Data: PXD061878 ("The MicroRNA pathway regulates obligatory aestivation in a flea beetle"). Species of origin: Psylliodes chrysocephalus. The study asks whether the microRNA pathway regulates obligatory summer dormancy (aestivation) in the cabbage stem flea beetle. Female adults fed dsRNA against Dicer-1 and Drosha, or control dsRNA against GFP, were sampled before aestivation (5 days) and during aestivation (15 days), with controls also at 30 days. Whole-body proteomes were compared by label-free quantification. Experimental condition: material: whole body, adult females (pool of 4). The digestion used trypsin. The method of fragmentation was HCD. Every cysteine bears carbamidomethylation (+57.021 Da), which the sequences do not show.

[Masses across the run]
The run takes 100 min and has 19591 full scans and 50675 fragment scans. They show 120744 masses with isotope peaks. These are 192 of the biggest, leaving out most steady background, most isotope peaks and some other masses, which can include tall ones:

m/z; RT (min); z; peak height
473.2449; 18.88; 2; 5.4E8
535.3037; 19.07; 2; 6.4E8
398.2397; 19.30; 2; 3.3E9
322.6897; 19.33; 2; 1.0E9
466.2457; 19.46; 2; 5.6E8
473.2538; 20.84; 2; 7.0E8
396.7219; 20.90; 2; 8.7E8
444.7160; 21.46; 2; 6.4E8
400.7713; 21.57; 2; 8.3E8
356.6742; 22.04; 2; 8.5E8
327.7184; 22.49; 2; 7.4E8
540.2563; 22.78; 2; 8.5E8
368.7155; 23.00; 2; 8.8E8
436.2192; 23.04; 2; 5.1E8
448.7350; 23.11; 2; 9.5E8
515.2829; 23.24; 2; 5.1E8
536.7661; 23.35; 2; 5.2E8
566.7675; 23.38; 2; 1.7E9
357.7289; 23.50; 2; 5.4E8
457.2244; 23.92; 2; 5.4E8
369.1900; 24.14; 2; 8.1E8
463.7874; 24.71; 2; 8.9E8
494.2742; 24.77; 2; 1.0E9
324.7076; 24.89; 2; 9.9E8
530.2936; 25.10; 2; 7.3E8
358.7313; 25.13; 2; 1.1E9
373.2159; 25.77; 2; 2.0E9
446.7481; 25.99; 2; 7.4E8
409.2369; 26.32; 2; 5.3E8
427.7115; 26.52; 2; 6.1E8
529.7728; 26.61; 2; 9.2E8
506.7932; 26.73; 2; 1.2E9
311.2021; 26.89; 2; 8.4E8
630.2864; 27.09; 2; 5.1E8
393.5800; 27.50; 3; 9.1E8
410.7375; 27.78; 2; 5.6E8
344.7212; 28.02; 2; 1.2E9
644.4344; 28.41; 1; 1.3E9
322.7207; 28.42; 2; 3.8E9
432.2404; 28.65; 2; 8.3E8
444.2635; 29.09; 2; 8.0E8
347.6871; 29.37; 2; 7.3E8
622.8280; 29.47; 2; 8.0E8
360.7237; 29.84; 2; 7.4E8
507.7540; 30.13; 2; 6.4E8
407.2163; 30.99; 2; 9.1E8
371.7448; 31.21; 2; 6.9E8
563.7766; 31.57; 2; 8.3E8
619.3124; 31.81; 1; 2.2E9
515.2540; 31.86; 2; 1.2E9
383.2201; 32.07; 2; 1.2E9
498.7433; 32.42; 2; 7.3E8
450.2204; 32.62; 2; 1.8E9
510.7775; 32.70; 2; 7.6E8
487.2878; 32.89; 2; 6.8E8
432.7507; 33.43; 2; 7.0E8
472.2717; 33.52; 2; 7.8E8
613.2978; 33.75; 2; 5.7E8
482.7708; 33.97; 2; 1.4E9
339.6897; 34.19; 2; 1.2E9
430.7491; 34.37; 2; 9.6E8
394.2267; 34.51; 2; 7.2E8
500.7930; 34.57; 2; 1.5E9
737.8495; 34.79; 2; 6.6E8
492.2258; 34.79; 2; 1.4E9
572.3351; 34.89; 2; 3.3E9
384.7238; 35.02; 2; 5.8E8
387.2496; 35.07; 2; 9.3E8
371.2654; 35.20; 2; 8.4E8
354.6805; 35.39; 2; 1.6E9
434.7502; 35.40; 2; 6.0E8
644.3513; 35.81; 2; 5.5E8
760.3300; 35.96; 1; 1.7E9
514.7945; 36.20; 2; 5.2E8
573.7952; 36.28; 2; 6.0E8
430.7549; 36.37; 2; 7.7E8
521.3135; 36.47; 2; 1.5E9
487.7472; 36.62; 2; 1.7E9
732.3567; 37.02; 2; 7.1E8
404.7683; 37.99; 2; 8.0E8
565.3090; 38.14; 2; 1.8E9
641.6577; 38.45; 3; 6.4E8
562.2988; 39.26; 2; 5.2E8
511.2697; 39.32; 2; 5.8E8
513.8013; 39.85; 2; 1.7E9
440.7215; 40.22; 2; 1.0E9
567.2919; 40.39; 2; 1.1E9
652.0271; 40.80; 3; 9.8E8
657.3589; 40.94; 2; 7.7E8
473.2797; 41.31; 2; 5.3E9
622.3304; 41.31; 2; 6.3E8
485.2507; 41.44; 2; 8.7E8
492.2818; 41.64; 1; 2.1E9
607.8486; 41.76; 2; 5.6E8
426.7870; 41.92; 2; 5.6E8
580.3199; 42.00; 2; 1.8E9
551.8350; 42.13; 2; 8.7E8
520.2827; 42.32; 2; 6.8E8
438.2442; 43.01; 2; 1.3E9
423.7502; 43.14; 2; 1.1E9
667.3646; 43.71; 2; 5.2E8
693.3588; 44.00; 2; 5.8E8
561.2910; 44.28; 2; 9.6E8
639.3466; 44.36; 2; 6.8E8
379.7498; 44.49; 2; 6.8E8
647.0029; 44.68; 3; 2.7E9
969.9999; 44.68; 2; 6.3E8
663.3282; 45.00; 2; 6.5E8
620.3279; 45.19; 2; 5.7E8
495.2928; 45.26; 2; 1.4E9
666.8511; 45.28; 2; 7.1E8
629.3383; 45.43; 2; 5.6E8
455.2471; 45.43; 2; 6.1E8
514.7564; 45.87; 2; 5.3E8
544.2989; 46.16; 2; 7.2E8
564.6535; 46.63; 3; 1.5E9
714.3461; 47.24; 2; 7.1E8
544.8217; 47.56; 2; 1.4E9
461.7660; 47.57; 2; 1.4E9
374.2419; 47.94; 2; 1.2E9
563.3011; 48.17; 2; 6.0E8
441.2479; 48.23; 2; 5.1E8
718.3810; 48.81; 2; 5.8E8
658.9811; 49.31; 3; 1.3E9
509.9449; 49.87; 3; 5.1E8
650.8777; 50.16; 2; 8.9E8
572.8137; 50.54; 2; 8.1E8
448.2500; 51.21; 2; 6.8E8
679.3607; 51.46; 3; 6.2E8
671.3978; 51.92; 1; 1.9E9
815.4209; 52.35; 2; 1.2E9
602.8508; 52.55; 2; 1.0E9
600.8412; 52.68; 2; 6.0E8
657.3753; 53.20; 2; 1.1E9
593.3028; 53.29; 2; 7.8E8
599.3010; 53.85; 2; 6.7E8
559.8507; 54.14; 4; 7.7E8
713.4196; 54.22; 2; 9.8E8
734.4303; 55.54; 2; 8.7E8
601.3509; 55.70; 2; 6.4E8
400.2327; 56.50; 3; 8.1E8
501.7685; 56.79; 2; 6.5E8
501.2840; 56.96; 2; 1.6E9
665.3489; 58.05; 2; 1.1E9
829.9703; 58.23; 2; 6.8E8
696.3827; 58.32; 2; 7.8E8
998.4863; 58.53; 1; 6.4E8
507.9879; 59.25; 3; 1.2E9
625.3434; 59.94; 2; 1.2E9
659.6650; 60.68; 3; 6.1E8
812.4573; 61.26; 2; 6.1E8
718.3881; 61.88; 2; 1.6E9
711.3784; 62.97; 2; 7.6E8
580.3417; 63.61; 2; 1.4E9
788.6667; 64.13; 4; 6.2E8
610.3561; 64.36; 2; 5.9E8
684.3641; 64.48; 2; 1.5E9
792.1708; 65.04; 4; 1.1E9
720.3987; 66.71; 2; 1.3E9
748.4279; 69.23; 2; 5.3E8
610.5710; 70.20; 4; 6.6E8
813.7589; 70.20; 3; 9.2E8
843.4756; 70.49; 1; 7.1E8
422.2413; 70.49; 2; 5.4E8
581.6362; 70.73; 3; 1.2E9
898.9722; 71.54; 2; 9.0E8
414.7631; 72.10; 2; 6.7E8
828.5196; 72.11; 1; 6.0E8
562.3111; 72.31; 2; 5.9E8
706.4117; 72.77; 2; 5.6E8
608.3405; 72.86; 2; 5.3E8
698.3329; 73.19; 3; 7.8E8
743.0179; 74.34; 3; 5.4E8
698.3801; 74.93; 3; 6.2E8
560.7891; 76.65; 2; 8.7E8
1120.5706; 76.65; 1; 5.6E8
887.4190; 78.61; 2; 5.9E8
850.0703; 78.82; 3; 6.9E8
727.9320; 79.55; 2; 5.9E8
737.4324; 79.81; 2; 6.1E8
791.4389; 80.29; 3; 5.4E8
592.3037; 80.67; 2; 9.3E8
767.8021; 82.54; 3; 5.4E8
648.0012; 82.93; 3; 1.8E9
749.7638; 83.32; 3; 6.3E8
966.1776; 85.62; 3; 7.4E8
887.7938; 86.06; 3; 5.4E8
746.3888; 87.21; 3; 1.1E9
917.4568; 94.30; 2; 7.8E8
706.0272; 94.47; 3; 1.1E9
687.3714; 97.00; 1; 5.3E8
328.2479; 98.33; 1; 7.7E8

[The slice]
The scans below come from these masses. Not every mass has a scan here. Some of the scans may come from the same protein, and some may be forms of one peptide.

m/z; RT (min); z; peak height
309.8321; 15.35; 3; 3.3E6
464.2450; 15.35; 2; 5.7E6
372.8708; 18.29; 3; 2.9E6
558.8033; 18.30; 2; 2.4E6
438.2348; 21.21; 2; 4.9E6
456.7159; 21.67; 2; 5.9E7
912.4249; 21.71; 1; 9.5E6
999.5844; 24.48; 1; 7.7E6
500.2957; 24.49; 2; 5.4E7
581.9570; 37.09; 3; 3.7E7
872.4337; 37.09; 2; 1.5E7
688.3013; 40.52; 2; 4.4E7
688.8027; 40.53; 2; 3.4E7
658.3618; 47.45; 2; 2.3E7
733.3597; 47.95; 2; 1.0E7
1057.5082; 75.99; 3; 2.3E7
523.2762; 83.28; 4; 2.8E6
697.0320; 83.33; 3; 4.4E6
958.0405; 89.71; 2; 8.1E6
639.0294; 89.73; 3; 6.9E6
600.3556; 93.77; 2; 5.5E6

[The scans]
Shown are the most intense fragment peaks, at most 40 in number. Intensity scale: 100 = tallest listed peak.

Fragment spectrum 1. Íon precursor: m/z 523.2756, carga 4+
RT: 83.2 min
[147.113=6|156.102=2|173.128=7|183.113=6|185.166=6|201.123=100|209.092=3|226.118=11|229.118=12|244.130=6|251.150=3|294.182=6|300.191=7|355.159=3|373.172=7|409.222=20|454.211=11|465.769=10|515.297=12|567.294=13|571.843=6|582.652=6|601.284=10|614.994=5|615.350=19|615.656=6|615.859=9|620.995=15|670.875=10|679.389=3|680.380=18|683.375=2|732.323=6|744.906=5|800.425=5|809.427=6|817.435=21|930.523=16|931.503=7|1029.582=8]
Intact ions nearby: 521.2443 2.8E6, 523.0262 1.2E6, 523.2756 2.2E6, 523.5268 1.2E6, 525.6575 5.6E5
Assignments:
147.113: y1
201.123: a2
229.118: b2
244.130: int(DK)
251.150: int(IH)
294.182: y2
300.191: int(SLV)
355.159: int(DKE-H2O)
373.172: int(DKE)
409.222: y6^2
454.211: y3
465.769: y7^2
515.297: y8^2
567.294: y4
571.843: y9^2
582.652: y14^3
601.284: b5
615.350: y10^2
620.995: y15^3
670.875: y11-NH3^2
679.389: y11^2
680.380: y5
732.323: b6
744.906: y12^2
809.427: y13^2
817.435: y6
930.523: y7
1029.582: y8
Top hit: DLDKEMQSLVIHLLCFK isolated at M+1 - confident
From: Eukaryotic translation initiation factor 3 subunit L (PSYICH_LOCUS8892, A0A9P0CTX8)

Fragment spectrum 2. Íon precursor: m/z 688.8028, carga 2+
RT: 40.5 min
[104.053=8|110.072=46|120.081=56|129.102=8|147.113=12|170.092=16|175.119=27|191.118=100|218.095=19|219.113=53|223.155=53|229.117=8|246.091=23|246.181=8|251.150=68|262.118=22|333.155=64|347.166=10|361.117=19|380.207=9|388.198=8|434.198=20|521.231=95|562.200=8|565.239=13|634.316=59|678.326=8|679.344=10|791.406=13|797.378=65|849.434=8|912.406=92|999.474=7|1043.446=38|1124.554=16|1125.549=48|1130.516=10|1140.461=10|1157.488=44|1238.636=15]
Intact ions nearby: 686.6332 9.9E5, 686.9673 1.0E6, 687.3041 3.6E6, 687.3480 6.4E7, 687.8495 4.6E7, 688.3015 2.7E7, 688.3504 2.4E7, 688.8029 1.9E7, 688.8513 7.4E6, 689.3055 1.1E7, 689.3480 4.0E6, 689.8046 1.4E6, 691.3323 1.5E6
Assignments:
104.053: imm(M)
120.081: imm(F)
175.119: y1
191.118: a2
218.095: int(NM-CO)
219.113: b2
246.091: int(NM)
262.118: int(FN)
333.155: b3
347.166: y3
361.117: int(NMD)
434.198: y4
521.231: y5
562.200: b5-NH3
634.316: y6
797.378: y7
912.406: y8
1043.446: y9
1140.461: y10-NH3
1157.488: y10
Top hit: AFNMDYISSGDR isolated at M+1 - confident
From: GTP:AMP phosphotransferase, mitochondrial (Adk3, A0A9P0CI29)

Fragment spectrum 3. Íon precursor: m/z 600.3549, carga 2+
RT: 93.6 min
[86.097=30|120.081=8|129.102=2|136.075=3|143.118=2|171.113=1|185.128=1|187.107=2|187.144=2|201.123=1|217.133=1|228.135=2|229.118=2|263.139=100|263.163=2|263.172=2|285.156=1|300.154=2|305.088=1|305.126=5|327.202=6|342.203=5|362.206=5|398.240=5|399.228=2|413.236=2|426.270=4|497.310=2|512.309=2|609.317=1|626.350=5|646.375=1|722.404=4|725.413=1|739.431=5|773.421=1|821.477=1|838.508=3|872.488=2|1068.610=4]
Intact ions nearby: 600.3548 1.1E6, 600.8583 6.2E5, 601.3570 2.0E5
Assignments:
86.097: imm(L/I)
120.081: imm(F)
143.118: int(AV-CO)
171.113: int(AV)
185.128: int(LA)
201.123: a2
228.135: int(NL)
229.118: b2
263.139: y2
285.156: int(AVN)
300.154: int(DLA)
327.202: int(VNL)
342.203: b3
362.206: y3
398.240: int(LAVN)
413.236: b4
426.270: int(VNLV)
512.309: b5
609.317: b6-NH3
626.350: b6
722.404: b7-NH3
739.431: b7
821.477: b8-NH3
838.508: b8
1068.610: y10-H2O
Top hit: LDLAVNLVVPF - confident
From: GTP:AMP phosphotransferase, mitochondrial (Adk3, A0A9P0CI29)

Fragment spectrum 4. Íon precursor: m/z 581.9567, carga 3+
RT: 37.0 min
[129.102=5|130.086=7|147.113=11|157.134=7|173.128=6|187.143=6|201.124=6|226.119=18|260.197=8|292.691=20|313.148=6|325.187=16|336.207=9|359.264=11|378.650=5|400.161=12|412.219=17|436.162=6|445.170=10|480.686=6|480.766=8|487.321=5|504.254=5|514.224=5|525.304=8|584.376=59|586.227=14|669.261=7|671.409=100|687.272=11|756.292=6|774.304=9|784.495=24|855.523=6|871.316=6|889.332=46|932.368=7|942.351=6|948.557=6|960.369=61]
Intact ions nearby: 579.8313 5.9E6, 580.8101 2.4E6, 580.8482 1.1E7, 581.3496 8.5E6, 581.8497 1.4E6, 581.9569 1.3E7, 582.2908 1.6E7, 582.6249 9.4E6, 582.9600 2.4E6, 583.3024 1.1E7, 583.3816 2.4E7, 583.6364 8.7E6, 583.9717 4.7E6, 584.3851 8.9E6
Assignments:
129.102: y1-H2O
130.086: y1-NH3
147.113: y1
173.128: int(IS-CO)
201.124: int(IS)
226.119: int(PQ)
260.197: y2
292.691: y5^2
313.148: int(SPQ)
325.187: int(PQV)
336.207: y6^2
359.264: y3
378.650: b7-H2O^2
400.161: b3
412.219: int(SPQV)
436.162: b8-H2O^2
445.170: b8^2
480.686: b9^2
487.321: y4
584.376: y5
586.227: b5
669.261: b6-H2O
671.409: y6
687.272: b6
756.292: b7-H2O
774.304: b7
784.495: y7
855.523: y8
871.316: b8-H2O
889.332: b8
932.368: a9
942.351: b9-H2O
960.369: b9
Top hit: DFHGETSDAISPQVLK - confident
From: GTP:AMP phosphotransferase, mitochondrial (Adk3, A0A9P0CI29)

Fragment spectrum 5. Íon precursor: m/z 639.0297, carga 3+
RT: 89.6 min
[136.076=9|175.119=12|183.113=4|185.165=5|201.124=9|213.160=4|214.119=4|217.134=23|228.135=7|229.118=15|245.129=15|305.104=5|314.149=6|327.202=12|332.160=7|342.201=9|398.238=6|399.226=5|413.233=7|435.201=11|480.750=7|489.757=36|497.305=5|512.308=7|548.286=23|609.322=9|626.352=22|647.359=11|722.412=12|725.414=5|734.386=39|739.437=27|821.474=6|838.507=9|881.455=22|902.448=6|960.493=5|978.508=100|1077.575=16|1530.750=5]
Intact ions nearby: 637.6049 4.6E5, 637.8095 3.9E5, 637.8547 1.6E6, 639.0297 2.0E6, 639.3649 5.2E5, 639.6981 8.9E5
Against scan 3, this peptide measures about 715.37 Da heavier. The peaks in common include scan 3's b2, b3, b5, b6, b7 and b8. Moved by the same mass: scan 3's y2 to 978.508 (y8 here), y3 to 1077.575 (y9 here).
Assignments:
175.119: y1
185.165: int(LV-CO)
201.124: a2
213.160: int(LV)
214.119: int(VN)
217.134: int(PF-CO)
228.135: int(NL)
229.118: b2
245.129: int(PF)
314.149: int(PFS-H2O)
327.202: int(VNL)
332.160: int(PFS)
342.201: b3
398.238: int(LAVN)
399.226: int(DLAV)
435.201: y3
480.750: y8-H2O^2
489.757: y8^2
512.308: b5
548.286: y4
609.322: b6-NH3
626.352: b6
647.359: y5
722.412: b7-NH3
734.386: y6
739.437: b7
821.474: b8-NH3
838.507: b8
881.455: y7
960.493: y8-H2O
978.508: y8
1077.575: y9
Top hit: LDLAVNLVVPFSVIMER - confident
From: GTP:AMP phosphotransferase, mitochondrial (Adk3, A0A9P0CI29)

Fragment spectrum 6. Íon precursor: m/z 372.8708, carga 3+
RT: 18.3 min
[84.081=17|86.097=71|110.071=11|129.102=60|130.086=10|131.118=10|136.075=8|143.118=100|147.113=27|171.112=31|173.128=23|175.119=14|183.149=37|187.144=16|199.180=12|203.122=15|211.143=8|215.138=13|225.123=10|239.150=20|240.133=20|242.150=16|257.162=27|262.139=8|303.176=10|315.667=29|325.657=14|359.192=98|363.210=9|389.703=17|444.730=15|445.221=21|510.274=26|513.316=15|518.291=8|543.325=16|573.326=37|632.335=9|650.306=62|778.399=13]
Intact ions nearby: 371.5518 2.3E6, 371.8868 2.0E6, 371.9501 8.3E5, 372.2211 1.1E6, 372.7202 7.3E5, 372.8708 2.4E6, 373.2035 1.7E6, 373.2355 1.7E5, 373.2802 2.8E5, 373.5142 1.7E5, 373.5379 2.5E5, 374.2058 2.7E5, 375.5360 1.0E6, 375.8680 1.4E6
Assignments:
84.081: imm(K-NH3)
86.097: imm(L/I)
175.119: y1
183.149: a2
211.143: b2
325.657: y5^2
389.703: y6^2
445.221: y7-NH3^2
510.274: y8^2
650.306: y5
778.399: y6
Top hit: PLQKPCAFR - confident
From: cellulase (PSYICH_LOCUS15392, A0A9P0DB15)

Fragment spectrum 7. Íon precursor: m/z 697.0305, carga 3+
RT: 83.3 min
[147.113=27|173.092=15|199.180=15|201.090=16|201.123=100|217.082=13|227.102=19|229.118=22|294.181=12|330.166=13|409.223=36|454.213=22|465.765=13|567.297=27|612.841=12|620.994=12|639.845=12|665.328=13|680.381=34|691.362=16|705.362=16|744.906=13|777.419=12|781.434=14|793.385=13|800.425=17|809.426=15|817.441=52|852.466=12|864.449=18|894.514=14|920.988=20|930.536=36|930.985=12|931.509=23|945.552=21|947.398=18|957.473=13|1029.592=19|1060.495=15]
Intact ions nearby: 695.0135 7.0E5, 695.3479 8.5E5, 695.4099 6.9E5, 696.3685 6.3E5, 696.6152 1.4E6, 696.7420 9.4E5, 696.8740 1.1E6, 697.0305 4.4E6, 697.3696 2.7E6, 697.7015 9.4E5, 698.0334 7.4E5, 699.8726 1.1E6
Assignments:
147.113: y1
201.123: a2
229.118: b2
294.181: y2
409.223: y6^2
454.213: y3
465.765: y7^2
567.297: y4
620.994: y15^3
680.381: y5
691.362: p-NH3^3
705.362: b12^2
744.906: y12^2
809.426: y13^2
817.441: y6
930.985: y15^2
1029.592: y8
1060.495: b9
Top hit: DLDKEMQSLVIHLLCFK - confident
From: Eukaryotic translation initiation factor 3 subunit L (PSYICH_LOCUS8892, A0A9P0CTX8)

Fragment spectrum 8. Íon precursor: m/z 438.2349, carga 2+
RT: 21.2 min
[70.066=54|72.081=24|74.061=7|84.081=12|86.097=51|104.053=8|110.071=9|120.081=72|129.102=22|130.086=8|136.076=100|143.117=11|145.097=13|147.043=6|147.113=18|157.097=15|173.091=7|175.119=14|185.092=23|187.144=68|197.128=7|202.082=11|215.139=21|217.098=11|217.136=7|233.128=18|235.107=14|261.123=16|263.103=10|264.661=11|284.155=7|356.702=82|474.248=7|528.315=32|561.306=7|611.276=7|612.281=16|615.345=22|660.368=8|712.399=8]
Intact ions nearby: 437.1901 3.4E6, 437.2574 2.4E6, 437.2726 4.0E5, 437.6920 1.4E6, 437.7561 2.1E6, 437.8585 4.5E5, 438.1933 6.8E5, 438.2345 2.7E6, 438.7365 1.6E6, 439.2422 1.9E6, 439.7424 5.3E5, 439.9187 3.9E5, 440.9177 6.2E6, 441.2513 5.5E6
Assignments:
70.066: imm(P)
84.081: imm(K-NH3)
86.097: imm(L/I)
129.102: y1-H2O
130.086: y1-NH3
136.076: imm(Y)
147.113: y1
157.097: int(PS-CO)
185.092: int(PS)
233.128: a2
261.123: b2
264.661: y5^2
356.702: y7^2
528.315: y5
615.345: y6
712.399: y7
Top hit: YPSPLNGK - confident
From: cellulase (PSYICH_LOCUS15392, A0A9P0DB15)

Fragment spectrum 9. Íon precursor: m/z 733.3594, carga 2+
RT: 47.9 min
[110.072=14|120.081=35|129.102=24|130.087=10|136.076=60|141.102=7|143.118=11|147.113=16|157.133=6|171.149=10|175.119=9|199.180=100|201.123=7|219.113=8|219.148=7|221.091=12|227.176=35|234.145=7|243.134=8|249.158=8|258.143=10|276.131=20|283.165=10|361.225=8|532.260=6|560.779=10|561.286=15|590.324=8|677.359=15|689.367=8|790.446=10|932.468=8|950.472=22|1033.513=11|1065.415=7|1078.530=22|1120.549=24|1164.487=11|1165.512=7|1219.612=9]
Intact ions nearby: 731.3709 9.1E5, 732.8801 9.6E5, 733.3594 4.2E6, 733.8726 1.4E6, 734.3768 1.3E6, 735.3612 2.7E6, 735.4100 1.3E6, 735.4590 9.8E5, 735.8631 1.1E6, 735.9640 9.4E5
Assignments: nothing assigned
Top hit: not identified
Several fragments fit a peptide of similar m/z: AFGIQCLSGTGSLR (2+), giving y1 175.119, b2 219.113, y6 590.324, y7 677.359, y8 790.446, y9 950.472, y10 1078.530

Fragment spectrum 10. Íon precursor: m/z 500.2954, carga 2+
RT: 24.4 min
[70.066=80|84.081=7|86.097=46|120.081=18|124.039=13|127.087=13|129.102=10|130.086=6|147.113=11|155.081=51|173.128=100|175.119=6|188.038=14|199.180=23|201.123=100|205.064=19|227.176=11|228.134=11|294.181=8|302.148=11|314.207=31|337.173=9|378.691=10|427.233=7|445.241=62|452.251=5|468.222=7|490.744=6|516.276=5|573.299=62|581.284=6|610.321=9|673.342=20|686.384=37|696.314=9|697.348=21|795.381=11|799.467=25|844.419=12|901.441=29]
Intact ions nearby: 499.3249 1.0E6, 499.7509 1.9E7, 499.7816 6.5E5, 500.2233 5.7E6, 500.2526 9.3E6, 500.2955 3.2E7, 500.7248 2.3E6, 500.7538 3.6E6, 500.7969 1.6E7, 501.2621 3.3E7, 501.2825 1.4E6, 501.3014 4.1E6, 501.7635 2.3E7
Assignments:
70.066: imm(P)
84.081: imm(K-NH3)
86.097: imm(L/I)
129.102: y1-H2O
130.086: y1-NH3
147.113: y1
173.128: a2
199.180: int(IL-CO)
201.123: b2
227.176: int(IL)
314.207: b3
427.233: y5-H2O
445.241: y5
516.276: y6
573.299: y7
686.384: y8
799.467: y9
Top hit: TVILGAPGSGK - confident
From: GTP:AMP phosphotransferase, mitochondrial (Adk3, A0A9P0CI29)
Further peaks fit a co-eluting peptide: PGFSSAGTFK (2+), giving b2 155.081, y2 294.181, b3 302.148, y4 452.251, y6 610.321, y7 697.348, y8 844.419, y9 901.441

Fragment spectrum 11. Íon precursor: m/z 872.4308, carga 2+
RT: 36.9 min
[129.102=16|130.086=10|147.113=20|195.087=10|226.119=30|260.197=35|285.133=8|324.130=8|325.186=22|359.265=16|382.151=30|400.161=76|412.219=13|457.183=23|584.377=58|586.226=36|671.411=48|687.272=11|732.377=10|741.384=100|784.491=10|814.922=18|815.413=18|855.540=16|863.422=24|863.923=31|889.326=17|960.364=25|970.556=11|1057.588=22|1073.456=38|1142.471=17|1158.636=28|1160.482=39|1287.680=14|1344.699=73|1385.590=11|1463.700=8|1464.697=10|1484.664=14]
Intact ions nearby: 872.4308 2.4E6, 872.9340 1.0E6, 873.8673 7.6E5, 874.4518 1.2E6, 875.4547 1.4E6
The same neutral mass as scan 4, in a different charge state and at about the same time. The peaks in common include scan 4's b8, b9, y1, y2, y3, y5, y6 and y7.
Assignments:
129.102: y1-H2O
130.086: y1-NH3
147.113: y1
195.087: int(HG)
226.119: int(PQ)
260.197: y2
285.133: int(FH)
324.130: int(HGE)
325.186: int(PQV)
359.265: y3
382.151: b3-H2O
400.161: b3
412.219: int(SPQV)
457.183: b4
584.377: y5
586.226: b5
671.411: y6
687.272: b6
732.377: y14-H2O^2
741.384: y14^2
784.491: y7
814.922: y15^2
863.422: p-H2O^2
863.923: p-NH3^2
889.326: b8
960.364: b9
970.556: y9
1057.588: y10
1073.456: b10
1142.471: b11-H2O
1158.636: y11
1160.482: b11
1287.680: y12
1344.699: y13
1385.590: b13
1484.664: b14
Top hit: DFHGETSDAISPQVLK - confident
From: GTP:AMP phosphotransferase, mitochondrial (Adk3, A0A9P0CI29)

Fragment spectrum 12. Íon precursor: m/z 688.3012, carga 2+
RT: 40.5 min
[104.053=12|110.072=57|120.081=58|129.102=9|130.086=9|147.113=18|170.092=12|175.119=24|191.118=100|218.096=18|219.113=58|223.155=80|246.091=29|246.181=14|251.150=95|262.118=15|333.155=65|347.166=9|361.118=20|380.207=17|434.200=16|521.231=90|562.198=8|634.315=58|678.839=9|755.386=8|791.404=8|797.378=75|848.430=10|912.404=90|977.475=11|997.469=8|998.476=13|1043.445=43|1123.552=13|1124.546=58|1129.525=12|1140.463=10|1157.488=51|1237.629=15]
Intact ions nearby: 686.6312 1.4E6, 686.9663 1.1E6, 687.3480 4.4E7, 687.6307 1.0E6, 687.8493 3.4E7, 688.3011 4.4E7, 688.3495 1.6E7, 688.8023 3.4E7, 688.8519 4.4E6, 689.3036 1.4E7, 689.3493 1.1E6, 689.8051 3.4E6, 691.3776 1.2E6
Assignments:
104.053: imm(M)
120.081: imm(F)
175.119: y1
191.118: a2
218.096: int(NM-CO)
219.113: b2
246.091: int(NM)
262.118: int(FN)
333.155: b3
347.166: y3
361.118: int(NMD)
434.200: y4
521.231: y5
562.198: b5-NH3
634.315: y6
797.378: y7
912.404: y8
1043.445: y9
1140.463: y10-NH3
1157.488: y10
Top hit: AFNMDYISSGDR - confident
From: GTP:AMP phosphotransferase, mitochondrial (Adk3, A0A9P0CI29)

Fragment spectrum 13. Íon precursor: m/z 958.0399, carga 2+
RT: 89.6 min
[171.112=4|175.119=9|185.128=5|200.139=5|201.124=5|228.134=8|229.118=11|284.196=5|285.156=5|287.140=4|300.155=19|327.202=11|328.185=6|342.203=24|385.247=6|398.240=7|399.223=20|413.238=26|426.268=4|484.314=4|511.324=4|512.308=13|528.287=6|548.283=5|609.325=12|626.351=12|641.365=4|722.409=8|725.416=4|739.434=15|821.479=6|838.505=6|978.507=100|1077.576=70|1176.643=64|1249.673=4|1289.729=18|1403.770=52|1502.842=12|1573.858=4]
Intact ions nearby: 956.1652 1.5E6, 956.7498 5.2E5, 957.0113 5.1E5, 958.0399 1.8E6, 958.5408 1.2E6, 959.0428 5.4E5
Same neutral mass as scan 5, at another charge and at about the same time. Recurring here: that scan's b5, b6, b7, b8, y1, y4, y8 and y9.
Assignments:
171.112: int(AV)
175.119: y1
185.128: int(LA)
200.139: int(NL-CO)
201.124: a2
228.134: int(NL)
229.118: b2
284.196: int(LAV)
285.156: int(AVN)
300.155: int(DLA)
327.202: int(VNL)
342.203: b3
385.247: a4
398.240: int(LAVN)
399.223: int(DLAV)
413.238: b4
426.268: int(VNLV)
484.314: a5
512.308: b5
548.283: y4
609.325: b6-NH3
626.351: b6
722.409: b7-NH3
739.434: b7
821.479: b8-NH3
838.505: b8
978.507: y8
1077.576: y9
1176.643: y10
1289.729: y11
1403.770: y12
1502.842: y13
Top hit: LDLAVNLVVPFSVIMER - confident
From: GTP:AMP phosphotransferase, mitochondrial (Adk3, A0A9P0CI29)

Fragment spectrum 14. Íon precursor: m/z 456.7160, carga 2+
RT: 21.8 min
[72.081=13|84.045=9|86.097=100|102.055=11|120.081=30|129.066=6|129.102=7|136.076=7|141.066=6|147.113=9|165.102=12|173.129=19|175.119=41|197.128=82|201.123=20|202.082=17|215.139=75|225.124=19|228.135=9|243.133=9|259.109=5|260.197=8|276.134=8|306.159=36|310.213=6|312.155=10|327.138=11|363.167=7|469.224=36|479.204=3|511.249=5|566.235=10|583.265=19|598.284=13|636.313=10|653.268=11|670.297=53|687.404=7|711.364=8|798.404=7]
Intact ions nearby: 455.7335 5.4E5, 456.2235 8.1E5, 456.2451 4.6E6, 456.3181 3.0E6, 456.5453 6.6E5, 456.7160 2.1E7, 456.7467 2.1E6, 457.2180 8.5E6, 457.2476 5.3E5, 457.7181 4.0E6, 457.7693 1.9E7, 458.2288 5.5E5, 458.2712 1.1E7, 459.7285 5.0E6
Assignments:
84.045: imm(E-H2O)
86.097: imm(L/I)
102.055: a1
136.076: imm(Y)
173.129: int(LS-CO)
175.119: y1
201.123: int(LS)
202.082: int(SN)
215.139: a2
225.124: b2-H2O
243.133: b2
306.159: y2
312.155: b3-H2O
327.138: y5-NH3^2
469.224: y3
566.235: y4-NH3
583.265: y4
653.268: y5-NH3
670.297: y5
Top hit: ELSNYMR - fairly confident
From: GTP:AMP phosphotransferase, mitochondrial (Adk3, A0A9P0CI29)

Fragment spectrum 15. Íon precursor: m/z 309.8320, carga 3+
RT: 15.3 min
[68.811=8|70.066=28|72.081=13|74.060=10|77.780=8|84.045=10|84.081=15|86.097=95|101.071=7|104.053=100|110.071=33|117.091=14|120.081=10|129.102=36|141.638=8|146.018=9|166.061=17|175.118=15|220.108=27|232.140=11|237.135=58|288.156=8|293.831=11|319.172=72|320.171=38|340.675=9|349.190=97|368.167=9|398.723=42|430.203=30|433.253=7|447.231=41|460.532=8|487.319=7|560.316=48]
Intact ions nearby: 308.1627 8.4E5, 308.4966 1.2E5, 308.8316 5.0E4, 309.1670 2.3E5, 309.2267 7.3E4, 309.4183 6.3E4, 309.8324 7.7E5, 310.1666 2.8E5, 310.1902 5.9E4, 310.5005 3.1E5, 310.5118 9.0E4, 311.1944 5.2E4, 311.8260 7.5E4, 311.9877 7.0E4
Assignments:
72.081: imm(V)
84.045: imm(Q-NH3)
86.097: imm(L/I)
101.071: imm(Q)
104.053: imm(M)
110.071: imm(H)
175.118: y1
232.140: y2
237.135: int(VH)
319.172: y3
340.675: y6-NH3^2
349.190: y6^2
398.723: y7^2
430.203: y4-NH3
447.231: y4
560.316: y5
Top hit: MVHLQSGR - confident
From: GTP:AMP phosphotransferase, mitochondrial (Adk3, A0A9P0CI29)

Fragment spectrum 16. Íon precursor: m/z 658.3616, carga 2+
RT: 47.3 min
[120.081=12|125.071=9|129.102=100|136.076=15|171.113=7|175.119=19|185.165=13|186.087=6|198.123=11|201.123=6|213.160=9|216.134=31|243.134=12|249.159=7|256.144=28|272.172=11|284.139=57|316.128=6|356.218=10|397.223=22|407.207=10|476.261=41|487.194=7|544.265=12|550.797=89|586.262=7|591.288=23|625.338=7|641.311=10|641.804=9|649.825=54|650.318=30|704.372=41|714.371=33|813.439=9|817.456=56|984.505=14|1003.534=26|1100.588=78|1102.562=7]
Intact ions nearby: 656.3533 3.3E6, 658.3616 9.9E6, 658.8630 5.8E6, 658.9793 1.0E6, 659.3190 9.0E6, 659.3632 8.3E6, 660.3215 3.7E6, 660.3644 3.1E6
Assignments:
120.081: imm(F)
175.119: y1
198.123: b2-H2O
216.134: b2
256.144: int(PW-CO)
272.172: y2
284.139: int(PW)
397.223: int(PWL)
476.261: y4
550.797: y9^2
591.288: y5
625.338: int(PWLLD)
704.372: y6
817.456: y7
1003.534: y8
1100.588: y9
Top hit: SKPWLLDGFPR - confident
From: GTP:AMP phosphotransferase, mitochondrial (Adk3, A0A9P0CI29)

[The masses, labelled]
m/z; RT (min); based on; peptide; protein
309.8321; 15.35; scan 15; MVHLQSGR; Adk3
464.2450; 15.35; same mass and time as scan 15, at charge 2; MVHLQSGR; Adk3
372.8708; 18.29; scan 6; PLQKPCAFR; cellulase (A0A9P0DB15)
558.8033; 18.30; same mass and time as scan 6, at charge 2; PLQKPCAFR; cellulase (A0A9P0DB15)
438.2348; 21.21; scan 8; YPSPLNGK; cellulase (A0A9P0DB15)
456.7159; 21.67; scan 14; ELSNYMR; Adk3
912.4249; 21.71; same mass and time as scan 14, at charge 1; ELSNYMR; Adk3
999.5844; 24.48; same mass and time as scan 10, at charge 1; TVILGAPGSGK; Adk3
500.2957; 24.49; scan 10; TVILGAPGSGK; Adk3
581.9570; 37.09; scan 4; DFHGETSDAISPQVLK; Adk3
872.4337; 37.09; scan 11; DFHGETSDAISPQVLK; Adk3
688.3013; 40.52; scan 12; AFNMDYISSGDR; Adk3
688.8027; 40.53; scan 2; AFNMDYISSGDR isolated at M+1; Adk3
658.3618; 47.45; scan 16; SKPWLLDGFPR; Adk3
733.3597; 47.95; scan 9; unknown; -
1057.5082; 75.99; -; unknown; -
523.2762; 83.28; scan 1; DLDKEMQSLVIHLLCFK isolated at M+1; Eukaryotic translation initiation factor 3 subunit L (A0A9P0CTX8)
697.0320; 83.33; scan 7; DLDKEMQSLVIHLLCFK; Eukaryotic translation initiation factor 3 subunit L (A0A9P0CTX8)
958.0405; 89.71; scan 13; LDLAVNLVVPFSVIMER; Adk3
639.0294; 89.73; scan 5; LDLAVNLVVPFSVIMER; Adk3
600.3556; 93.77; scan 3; LDLAVNLVVPF; Adk3

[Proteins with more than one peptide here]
- Scans 2, 3, 4, 5, 10, 11, 12, 13, 14, 15 and 16: 8 peptides of GTP:AMP phosphotransferase, mitochondrial (Adk3, A0A9P0CI29). These scans cover residues 7-17, 27-38, 81-91, 105-121, 126-133 and 192-214 of its 219 residues.
- Scans 6 and 8: 2 peptides of cellulase (PSYICH_LOCUS15392, A0A9P0DB15). These scans cover residues 132-139 and 206-214 of its 248 residues.